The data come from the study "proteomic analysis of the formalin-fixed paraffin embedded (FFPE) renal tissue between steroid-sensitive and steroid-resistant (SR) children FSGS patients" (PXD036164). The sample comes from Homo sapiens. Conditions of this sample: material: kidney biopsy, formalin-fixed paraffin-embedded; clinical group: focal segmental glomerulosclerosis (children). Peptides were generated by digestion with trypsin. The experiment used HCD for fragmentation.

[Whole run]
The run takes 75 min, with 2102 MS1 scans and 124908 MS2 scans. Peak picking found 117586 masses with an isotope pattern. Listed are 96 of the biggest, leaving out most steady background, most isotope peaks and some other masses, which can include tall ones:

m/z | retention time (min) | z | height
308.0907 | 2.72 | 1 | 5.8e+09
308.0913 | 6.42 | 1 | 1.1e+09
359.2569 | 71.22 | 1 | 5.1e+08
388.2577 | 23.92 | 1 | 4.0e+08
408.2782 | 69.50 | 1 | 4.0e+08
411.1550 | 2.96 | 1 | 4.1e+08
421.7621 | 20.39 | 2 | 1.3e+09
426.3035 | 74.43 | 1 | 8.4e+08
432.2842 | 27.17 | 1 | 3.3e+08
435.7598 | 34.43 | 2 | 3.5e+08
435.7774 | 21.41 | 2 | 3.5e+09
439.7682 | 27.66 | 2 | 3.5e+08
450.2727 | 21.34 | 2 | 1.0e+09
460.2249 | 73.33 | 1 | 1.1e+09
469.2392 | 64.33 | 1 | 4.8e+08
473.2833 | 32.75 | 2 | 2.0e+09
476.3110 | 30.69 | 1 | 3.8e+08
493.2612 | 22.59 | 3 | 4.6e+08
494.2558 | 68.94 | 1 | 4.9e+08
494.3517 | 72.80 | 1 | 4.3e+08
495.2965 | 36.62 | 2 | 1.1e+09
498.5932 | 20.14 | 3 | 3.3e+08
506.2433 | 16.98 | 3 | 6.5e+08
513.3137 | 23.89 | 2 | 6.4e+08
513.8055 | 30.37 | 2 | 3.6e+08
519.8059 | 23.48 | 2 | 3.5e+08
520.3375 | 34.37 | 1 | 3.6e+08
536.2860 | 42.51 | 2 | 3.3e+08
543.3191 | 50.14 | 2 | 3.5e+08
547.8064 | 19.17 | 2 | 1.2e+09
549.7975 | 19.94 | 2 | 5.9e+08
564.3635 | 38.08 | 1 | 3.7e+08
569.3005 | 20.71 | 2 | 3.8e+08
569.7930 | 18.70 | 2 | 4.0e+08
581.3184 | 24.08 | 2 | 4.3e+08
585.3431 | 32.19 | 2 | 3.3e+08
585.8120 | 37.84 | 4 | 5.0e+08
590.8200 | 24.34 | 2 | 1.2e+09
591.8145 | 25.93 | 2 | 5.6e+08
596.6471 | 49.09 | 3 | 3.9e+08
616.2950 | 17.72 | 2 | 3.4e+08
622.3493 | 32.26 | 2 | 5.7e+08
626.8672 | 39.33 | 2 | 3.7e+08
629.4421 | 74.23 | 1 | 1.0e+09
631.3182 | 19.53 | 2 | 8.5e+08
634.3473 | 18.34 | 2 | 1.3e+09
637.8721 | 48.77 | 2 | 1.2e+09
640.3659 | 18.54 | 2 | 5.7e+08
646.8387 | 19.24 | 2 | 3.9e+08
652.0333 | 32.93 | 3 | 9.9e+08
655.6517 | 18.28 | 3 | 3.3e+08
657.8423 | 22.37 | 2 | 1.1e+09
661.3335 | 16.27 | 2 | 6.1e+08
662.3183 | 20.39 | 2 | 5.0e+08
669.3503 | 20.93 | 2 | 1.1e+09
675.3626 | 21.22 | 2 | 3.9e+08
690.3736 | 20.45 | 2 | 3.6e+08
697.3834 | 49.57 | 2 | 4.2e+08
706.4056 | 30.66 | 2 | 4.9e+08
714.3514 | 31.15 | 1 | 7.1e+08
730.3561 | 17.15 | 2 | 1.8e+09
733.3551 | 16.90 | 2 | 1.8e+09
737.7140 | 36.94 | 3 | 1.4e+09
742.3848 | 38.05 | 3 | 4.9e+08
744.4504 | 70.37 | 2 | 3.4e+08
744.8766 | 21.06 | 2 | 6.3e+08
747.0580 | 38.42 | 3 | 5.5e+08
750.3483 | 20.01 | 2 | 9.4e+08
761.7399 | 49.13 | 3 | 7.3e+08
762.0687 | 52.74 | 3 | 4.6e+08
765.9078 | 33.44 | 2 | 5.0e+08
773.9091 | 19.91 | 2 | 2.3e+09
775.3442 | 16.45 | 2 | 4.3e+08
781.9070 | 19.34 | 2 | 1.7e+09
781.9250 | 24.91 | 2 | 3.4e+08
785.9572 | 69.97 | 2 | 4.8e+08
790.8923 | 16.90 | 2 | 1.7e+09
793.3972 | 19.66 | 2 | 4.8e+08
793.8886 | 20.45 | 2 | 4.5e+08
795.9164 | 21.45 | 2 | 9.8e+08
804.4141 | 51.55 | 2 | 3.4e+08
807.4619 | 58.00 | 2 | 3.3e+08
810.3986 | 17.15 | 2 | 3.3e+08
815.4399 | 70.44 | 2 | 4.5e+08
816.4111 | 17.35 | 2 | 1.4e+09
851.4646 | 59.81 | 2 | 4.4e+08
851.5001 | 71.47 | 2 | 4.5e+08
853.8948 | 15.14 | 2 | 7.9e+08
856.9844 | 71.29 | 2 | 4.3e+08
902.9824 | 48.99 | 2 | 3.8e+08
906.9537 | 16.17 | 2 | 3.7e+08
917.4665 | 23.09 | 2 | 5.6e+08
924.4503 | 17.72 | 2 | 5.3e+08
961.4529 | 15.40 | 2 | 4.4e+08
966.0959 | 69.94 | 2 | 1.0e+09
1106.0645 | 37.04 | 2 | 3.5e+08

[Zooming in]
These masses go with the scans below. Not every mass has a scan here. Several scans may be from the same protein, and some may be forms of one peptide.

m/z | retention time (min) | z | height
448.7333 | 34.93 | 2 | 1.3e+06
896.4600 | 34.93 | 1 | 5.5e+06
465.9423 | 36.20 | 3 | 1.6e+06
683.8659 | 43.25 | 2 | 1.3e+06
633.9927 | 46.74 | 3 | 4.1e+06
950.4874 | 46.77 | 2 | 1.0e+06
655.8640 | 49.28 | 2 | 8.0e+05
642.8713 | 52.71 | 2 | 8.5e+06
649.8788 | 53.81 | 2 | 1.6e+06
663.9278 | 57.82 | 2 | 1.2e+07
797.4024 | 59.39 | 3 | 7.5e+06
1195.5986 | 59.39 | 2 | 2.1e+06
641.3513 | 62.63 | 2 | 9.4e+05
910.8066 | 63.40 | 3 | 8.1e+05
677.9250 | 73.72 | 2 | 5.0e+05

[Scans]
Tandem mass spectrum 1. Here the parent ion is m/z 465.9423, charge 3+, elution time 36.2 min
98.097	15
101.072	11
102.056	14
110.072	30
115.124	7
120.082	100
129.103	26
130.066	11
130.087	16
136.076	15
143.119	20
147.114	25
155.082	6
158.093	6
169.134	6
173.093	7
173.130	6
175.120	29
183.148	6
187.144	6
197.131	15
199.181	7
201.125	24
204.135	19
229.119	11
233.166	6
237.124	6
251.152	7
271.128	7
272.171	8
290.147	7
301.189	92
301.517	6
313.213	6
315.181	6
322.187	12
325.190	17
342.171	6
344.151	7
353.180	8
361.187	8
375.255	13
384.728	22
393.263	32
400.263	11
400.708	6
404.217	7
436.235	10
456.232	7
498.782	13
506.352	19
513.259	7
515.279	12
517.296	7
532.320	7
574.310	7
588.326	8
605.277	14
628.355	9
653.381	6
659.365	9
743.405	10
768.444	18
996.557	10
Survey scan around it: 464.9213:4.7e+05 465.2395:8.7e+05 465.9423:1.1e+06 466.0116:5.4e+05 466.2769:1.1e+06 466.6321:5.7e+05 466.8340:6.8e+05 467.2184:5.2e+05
Fragment matches:
110.072: immonium H
115.124: a1
120.082: immonium F
129.103: y1-18
130.087: y1-17
147.114: y1
155.082: int(PG)
197.131: b3^2
201.125: int(DI-28)
204.135: y2
229.119: int(DI)
251.152: int(IH)
301.189: y3
375.255: b3-18
384.728: b6^2
393.263: b3
400.263: y4
498.782: b8^2
506.352: b4
515.279: y5
588.326: b10-17^2
628.355: y6
743.405: y7
768.444: b6
996.557: b8
Match: K[Methyl]IHLFDIDVPGK
Confidence: fairly confident, 90%
Source protein: Omega-amidase NIT2 (NIT2, Q9NQR4)

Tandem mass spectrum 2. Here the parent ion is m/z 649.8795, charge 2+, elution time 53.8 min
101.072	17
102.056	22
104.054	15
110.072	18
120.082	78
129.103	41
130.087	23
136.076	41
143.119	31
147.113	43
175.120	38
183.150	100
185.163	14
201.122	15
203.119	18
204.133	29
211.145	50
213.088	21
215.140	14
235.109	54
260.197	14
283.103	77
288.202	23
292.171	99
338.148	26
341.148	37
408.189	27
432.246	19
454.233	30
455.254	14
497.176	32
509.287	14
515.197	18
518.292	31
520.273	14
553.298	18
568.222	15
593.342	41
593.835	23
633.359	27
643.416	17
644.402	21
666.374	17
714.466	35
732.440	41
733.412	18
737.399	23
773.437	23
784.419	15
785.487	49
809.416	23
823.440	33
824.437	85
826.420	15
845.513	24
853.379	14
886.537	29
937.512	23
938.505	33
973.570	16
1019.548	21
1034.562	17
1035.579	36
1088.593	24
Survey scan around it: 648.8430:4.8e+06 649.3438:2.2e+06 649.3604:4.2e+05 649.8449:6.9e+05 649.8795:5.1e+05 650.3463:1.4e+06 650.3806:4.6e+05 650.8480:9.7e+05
Fragment matches: -
Match: not identified

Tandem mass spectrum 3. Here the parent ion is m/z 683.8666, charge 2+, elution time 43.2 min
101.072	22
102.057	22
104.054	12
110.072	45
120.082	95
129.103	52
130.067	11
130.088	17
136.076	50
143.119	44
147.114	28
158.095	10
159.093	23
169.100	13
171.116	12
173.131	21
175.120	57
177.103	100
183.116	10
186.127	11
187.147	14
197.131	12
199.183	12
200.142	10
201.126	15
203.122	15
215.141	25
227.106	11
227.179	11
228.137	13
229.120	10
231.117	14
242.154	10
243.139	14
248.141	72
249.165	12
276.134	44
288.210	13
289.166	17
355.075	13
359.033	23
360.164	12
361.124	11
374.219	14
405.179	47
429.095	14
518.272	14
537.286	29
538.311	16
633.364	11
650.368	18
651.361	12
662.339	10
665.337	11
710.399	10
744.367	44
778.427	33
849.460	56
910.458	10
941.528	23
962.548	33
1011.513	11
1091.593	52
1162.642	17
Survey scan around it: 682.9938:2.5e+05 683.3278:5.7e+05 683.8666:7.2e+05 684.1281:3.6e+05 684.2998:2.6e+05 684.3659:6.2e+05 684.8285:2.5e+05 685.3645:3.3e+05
Fragment matches:
101.072: immonium Q
102.057: immonium E
120.082: immonium F
136.076: immonium Y
158.095: y1-17
175.120: y1
177.103: a1
242.154: int(QI)
248.141: a2
276.134: b2
374.219: y3
405.179: b3
518.272: b4
537.286: y4
650.368: y5
778.427: y6
849.460: y7
962.548: y8
1091.593: y9
1162.642: y10
Match: [Carbamidomethyl]-FAELAQIYAQR
Confidence: fairly confident, 85%
Source protein: Omega-amidase NIT2 (NIT2, Q9NQR4)

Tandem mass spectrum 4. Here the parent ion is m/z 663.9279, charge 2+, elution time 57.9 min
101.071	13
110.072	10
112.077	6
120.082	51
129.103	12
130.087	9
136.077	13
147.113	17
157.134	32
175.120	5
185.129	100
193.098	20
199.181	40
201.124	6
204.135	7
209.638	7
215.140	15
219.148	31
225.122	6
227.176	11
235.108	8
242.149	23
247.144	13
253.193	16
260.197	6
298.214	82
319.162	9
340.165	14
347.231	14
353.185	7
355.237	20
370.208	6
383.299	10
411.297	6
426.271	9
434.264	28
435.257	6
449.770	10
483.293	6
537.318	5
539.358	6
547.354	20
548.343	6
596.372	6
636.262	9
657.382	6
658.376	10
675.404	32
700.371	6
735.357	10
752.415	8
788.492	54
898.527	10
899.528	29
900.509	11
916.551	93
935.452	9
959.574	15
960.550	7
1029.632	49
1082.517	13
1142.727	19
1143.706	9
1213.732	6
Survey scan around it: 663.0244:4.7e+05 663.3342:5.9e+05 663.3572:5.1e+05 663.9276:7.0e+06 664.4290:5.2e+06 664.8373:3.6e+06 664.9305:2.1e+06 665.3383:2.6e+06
Fragment matches:
101.071: immonium Q
129.103: y1-18
130.087: y1-17
147.113: y1
157.134: a2
185.129: b2
199.181: int(LI-28)
201.124: int(IS)
227.176: int(LI)
242.149: int(IQ)
260.197: y2
298.214: b3
347.231: y3
355.237: int(LIQ)
370.208: int(QLQ)
411.297: b4
426.271: int(ALIQ)
434.264: y4
449.770: y8-18^2
483.293: int(IQLQ)
539.358: b5
547.354: y5
658.376: y6-17
675.404: y6
788.492: y7
898.527: y8-18
899.528: y8-17
916.551: y8
1029.632: y9
1142.727: y10
Match: LALIQLQISSIK
Confidence: confident, 99%
Source protein: Omega-amidase NIT2 (NIT2, Q9NQR4)

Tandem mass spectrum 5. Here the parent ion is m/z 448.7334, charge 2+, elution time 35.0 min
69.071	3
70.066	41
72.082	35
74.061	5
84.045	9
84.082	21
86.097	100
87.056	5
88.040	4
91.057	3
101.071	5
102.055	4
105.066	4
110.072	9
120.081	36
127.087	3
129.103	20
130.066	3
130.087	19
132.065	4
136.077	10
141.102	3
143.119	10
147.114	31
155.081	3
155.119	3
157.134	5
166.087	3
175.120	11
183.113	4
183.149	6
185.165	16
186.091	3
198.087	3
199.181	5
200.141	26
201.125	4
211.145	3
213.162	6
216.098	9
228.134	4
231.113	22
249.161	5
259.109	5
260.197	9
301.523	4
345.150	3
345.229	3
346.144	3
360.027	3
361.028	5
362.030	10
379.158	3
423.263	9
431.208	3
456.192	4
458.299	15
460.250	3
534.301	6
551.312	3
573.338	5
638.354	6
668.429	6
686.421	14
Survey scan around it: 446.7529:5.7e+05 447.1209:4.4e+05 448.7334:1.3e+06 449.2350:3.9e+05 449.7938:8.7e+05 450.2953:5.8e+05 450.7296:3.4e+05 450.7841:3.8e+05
Fragment matches:
84.045: a1
84.082: immonium K-17
86.097: immonium L/I
101.071: immonium Q
120.081: immonium F
129.103: y1-18
130.087: y1-17
136.077: immonium Y
147.114: y1
198.087: int(SQ-18)
216.098: int(SQ)
231.113: a2
259.109: b2
260.197: y2
346.144: b3
423.263: y3
456.192: b4-18
534.301: y4-17
638.354: y5
Match: [Gln->pyro-Glu]-QFSQYIK
Confidence: confident, 99%
Source protein: Large ribosomal subunit protein uL18 (RPL5, P46777)

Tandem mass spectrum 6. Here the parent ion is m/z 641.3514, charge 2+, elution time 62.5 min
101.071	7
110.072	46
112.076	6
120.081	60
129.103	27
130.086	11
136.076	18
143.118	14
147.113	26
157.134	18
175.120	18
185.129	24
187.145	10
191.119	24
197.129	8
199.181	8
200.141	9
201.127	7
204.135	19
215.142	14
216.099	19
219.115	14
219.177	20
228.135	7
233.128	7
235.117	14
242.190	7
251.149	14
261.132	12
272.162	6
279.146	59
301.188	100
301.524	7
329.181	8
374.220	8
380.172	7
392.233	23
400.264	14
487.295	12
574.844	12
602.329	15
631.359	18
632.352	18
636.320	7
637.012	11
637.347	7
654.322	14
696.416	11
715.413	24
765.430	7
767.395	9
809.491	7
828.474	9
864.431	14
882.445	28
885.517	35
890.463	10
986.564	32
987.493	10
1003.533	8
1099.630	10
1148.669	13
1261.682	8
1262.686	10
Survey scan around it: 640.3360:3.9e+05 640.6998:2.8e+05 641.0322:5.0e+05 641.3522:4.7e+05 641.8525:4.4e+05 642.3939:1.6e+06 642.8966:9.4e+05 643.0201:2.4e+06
Against scan 1, the neutral mass is about 114.12 Da lighter. Recurring here: scan 1's y1, y2 and y3. Shifted by that mass: scan 1's b3 to 279.146 (b2 here), b4 to 392.233 (b3 here), b6 to 654.322 (b5 here), b8 to 882.445 (b7 here).
Fragment matches:
110.072: immonium H
120.081: immonium F
129.103: y1-18
130.086: y1-17
147.113: y1
197.129: int(VP)
204.135: y2
251.149: a2
261.132: b2-18
279.146: b2
301.188: y3
374.220: b3-18
392.233: b3
632.352: prec-18^2
636.320: b5-18
654.322: b5
767.395: b6
864.431: b7-18
882.445: b7
890.463: y8
1003.533: y9
Match: [Formyl]-IHLFDIDVPGK
Confidence: fairly confident, 85%
Source protein: Omega-amidase NIT2 (NIT2, Q9NQR4)

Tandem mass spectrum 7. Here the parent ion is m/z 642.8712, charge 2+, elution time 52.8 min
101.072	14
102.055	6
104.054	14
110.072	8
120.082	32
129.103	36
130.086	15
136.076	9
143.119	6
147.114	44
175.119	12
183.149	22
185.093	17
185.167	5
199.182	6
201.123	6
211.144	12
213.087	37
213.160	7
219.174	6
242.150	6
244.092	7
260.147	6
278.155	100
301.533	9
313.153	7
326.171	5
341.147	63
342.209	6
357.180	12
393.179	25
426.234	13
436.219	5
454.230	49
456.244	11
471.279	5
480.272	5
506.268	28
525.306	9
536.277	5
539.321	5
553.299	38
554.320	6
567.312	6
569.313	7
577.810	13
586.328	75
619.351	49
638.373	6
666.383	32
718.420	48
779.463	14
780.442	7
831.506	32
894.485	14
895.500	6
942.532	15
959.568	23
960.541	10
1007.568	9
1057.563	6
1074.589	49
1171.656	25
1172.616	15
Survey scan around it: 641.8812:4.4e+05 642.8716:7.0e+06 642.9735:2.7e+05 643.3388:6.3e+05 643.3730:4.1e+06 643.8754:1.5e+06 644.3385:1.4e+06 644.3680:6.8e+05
Fragment matches:
101.072: immonium Q
104.054: immonium M
129.103: y1-18
130.086: y1-17
147.114: y1
183.149: a2
185.093: int(PD-28)
185.167: int(LV-28)
211.144: b2
213.087: int(PD)
213.160: int(LV)
242.150: int(QL)
244.092: int(DQ)
278.155: y2
326.171: b3
341.147: int(PDQ)
357.180: int(DQL)
393.179: y3
426.234: a4
436.219: b4-18
454.230: b4
456.244: int(DQLV)
471.279: y8-18^2
506.268: y4
539.321: a5
553.299: int(PDQLV)
567.312: b5
577.810: y10-17^2
586.328: y10^2
619.351: y5
666.383: b6
718.420: y6
779.463: b7
831.506: y7
942.532: y8-17
959.568: y8
1007.568: b9
1057.563: y9-17
1074.589: y9
1171.656: y10
Match: IPDQLVILDMK
Confidence: confident, 99%
Source protein: Transmembrane emp24 domain-containing protein 10 (TMED10, P49755)

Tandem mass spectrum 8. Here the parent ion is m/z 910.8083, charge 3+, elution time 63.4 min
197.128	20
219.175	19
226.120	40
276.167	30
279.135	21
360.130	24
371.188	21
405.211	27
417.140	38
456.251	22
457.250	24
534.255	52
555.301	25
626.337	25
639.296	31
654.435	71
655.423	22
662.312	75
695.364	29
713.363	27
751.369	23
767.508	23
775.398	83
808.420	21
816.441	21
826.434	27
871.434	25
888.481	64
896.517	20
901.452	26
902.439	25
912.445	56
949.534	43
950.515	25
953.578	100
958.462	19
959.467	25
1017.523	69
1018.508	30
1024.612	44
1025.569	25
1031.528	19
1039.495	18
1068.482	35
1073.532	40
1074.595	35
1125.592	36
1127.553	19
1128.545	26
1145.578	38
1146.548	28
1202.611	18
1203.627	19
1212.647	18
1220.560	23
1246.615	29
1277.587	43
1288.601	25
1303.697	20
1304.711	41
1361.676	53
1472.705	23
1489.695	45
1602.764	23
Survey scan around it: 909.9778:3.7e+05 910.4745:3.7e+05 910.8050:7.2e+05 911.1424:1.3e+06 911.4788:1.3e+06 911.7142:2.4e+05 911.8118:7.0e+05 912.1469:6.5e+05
Fragment matches:
276.167: y2
405.211: y3
456.251: b4
457.250: b9^2
534.255: y4
662.312: y5
695.364: b7-18
775.398: y6
888.481: y7
1017.523: y8
1127.553: y9-18
1128.545: y9-17
1145.578: y9
1246.615: y10
1361.676: y11
1472.705: y12-17
1489.695: y12
Match: LAK[Formyl]DVASLSSQLQDTQELLQEETR
Confidence: fairly confident, 85%
Source protein: Myosin-11 (MYH11, P35749)

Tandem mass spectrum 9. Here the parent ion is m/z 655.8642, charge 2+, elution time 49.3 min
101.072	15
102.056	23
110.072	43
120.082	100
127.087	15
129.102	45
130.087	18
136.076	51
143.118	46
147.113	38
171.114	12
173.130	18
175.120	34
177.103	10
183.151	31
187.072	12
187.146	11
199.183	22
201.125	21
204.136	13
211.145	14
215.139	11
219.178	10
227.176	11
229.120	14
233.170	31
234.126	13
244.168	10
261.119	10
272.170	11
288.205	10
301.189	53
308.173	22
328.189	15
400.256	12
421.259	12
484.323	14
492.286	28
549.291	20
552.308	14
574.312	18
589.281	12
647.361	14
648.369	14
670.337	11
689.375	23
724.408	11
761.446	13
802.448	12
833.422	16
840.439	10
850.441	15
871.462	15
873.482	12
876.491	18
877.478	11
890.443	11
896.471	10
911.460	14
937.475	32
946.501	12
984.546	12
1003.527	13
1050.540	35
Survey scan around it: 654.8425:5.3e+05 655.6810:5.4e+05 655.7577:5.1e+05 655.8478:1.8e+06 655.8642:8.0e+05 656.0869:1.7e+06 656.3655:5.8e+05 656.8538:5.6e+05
Relative to scan 6, the neutral mass is about 29.03 Da heavier. Recurring here: that scan's y1, y2, y3 and y9. Moved by the same mass: that scan's b2 to 308.173, b3 to 421.259, b7 to 911.460.
Fragment matches:
110.072: immonium H
120.082: immonium F
129.102: y1-18
130.087: y1-17
143.118: a1
147.113: y1
171.114: b1
204.136: y2
301.189: y3
308.173: b2
328.189: int(IDV)
400.256: y4
421.259: b3
911.460: b7
1003.527: y9
Match: [Carbamidomethyl]-IHLFDIDVPGK
Confidence: leaning, 80%
Close rivals: IH[Carbamidomethyl]LFDIDVPGK (doubtful, 10%)
Source protein: Omega-amidase NIT2 (NIT2, Q9NQR4)

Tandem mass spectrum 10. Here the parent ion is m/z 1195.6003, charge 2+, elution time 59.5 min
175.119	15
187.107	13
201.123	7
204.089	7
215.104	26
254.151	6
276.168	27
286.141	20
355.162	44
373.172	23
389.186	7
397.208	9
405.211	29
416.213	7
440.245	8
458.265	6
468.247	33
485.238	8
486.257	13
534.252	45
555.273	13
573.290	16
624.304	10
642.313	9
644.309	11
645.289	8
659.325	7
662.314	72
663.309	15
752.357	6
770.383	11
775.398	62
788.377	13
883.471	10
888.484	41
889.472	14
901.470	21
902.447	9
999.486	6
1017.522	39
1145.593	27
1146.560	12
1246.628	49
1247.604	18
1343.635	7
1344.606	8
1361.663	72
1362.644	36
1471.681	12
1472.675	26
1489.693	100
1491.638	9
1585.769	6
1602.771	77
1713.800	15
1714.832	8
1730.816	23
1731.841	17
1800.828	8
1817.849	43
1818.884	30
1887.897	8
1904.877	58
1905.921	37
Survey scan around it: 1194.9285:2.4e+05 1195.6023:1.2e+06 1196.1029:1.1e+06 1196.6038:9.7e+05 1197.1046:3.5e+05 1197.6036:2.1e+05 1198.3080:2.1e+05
Relative to scan 8, the neutral mass is about 340.22 Da lighter. The peaks in common include that scan's y4, y5, y6, y7, y8, y9, y10 and y11.
Fragment matches:
175.119: y1
187.107: a2
201.123: int(SL)
215.104: b2
276.168: y2
286.141: b3
355.162: b4-18
373.172: b4
405.211: y3
416.213: int(LSSQ)
458.265: a5
468.247: b5-18
485.238: int(QLQD)
486.257: b5
534.252: y4
555.273: b6-18
573.290: b6
642.313: b7-18
644.309: y5-18
645.289: y5-17
662.314: y5
770.383: b8-18
775.398: y6
788.377: b8
888.484: y7
901.470: b9
1017.522: y8
1145.593: y9
1246.628: y10
1343.635: y11-18
1361.663: y11
1472.675: y12-17
1585.769: y13-17
1887.897: y16-17
Match: DVASLSSQLQDTQELLQEETR
Confidence: confident, 99%
Source protein: Myosin-11 (MYH11, P35749)

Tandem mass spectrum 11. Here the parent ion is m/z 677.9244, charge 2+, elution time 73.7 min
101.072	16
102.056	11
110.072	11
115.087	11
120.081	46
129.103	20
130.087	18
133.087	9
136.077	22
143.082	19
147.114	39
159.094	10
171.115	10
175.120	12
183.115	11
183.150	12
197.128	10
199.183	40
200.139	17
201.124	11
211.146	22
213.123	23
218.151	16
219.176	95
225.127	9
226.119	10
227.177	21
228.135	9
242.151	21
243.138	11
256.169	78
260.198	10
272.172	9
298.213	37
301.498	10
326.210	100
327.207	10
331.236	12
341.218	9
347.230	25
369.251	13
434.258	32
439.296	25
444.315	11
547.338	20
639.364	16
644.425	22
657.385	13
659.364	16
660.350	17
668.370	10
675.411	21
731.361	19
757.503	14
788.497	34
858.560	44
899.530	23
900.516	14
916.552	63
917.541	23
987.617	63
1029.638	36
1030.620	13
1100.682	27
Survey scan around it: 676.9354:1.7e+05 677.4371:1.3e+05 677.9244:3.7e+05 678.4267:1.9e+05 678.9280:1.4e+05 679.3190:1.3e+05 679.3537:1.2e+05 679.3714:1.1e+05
Against scan 4, the neutral mass is about 27.99 Da heavier. Shared peaks include that scan's y1, y2, y3, y4, y6, y7, y8 and y9. Shifted by that mass: scan 4's b2 to 213.123, b3 to 326.210, b4 to 439.296.
Fragment matches:
101.072: immonium Q
129.103: y1-18
130.087: y1-17
147.114: y1
213.123: b2
260.198: y2
298.213: a3
326.210: b3
347.230: y3
434.258: y4
439.296: b4
547.338: y5
657.385: y6-18
675.411: y6
788.497: y7
899.530: y8-17
916.552: y8
1029.638: y9
Match: [Formyl]-LALIQLQISSIK
Confidence: fairly confident, 90%
Source protein: Omega-amidase NIT2 (NIT2, Q9NQR4)

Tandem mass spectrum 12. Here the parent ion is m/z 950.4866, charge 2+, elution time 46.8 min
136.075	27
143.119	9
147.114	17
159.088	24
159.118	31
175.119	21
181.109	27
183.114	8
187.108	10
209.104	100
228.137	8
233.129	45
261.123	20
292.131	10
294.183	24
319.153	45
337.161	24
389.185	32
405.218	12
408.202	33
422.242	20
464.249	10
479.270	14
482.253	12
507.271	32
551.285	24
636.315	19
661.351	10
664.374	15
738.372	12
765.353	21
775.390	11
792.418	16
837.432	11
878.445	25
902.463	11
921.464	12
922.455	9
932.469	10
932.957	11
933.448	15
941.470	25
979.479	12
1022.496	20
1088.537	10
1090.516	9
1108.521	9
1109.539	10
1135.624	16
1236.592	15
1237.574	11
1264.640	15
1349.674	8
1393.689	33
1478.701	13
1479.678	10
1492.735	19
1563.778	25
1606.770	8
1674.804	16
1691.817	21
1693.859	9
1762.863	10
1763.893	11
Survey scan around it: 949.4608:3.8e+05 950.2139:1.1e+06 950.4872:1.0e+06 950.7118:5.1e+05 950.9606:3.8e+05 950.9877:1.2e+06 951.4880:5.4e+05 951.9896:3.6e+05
Fragment matches:
147.114: y1
181.109: a2
209.104: b2
294.183: y2
319.153: b3-18
337.161: b3
405.218: y3-17
408.202: b4
422.242: y3
479.270: a5
507.271: b5
551.285: y4
636.315: b6
664.374: y5
738.372: y12-17^2
765.353: b7
775.390: y6-17
792.418: y6
837.432: y14-18^2
878.445: b8
921.464: y7
941.470: prec-18^2
979.479: b9
1022.496: y8
1090.516: b10-18
1108.521: b10
1236.592: b11
1264.640: y10
1349.674: b12
1393.689: y11
1478.701: b13
1492.735: y12
1563.778: y13
1606.770: b14
1674.804: y14-17
1691.817: y14
1762.863: y15
Match: HAQAVEELTEQLEQFK
Confidence: confident, 99%
Source protein: Myosin-11 (MYH11, P35749)

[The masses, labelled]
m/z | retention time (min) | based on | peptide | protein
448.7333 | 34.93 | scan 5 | [Gln->pyro-Glu]-QFSQYIK | RPL5
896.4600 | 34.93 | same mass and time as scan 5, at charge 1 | [Gln->pyro-Glu]-QFSQYIK | RPL5
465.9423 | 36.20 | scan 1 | K[Methyl]IHLFDIDVPGK | NIT2
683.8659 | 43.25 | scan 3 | [Carbamidomethyl]-FAELAQIYAQR | NIT2
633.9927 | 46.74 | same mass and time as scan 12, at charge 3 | HAQAVEELTEQLEQFK | MYH11
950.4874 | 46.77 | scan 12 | HAQAVEELTEQLEQFK | MYH11
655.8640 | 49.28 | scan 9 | [Carbamidomethyl]-IHLFDIDVPGK (site uncertain) | NIT2
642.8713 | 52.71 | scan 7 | IPDQLVILDMK | TMED10
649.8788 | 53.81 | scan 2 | unknown | -
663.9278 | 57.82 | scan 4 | LALIQLQISSIK | NIT2
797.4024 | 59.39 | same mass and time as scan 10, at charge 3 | DVASLSSQLQDTQELLQEETR | MYH11
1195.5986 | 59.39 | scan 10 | DVASLSSQLQDTQELLQEETR | MYH11
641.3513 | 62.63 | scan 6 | [Formyl]-IHLFDIDVPGK | NIT2
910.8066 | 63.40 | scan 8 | LAK[Formyl]DVASLSSQLQDTQELLQEETR | MYH11
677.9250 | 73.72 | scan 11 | [Formyl]-LALIQLQISSIK | NIT2

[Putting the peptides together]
- Scans 1, 3, 4, 6, 9 and 11: 4 peptides of Omega-amidase NIT2 (NIT2, Q9NQR4). These scans cover residues 6-17, 112-123 and 158-168 of its 276 residues.
- Scans 8, 10 and 12: 3 peptides of Myosin-11 (MYH11, P35749). These scans cover residues 1201-1216 and 1306-1329 of its 1972 residues.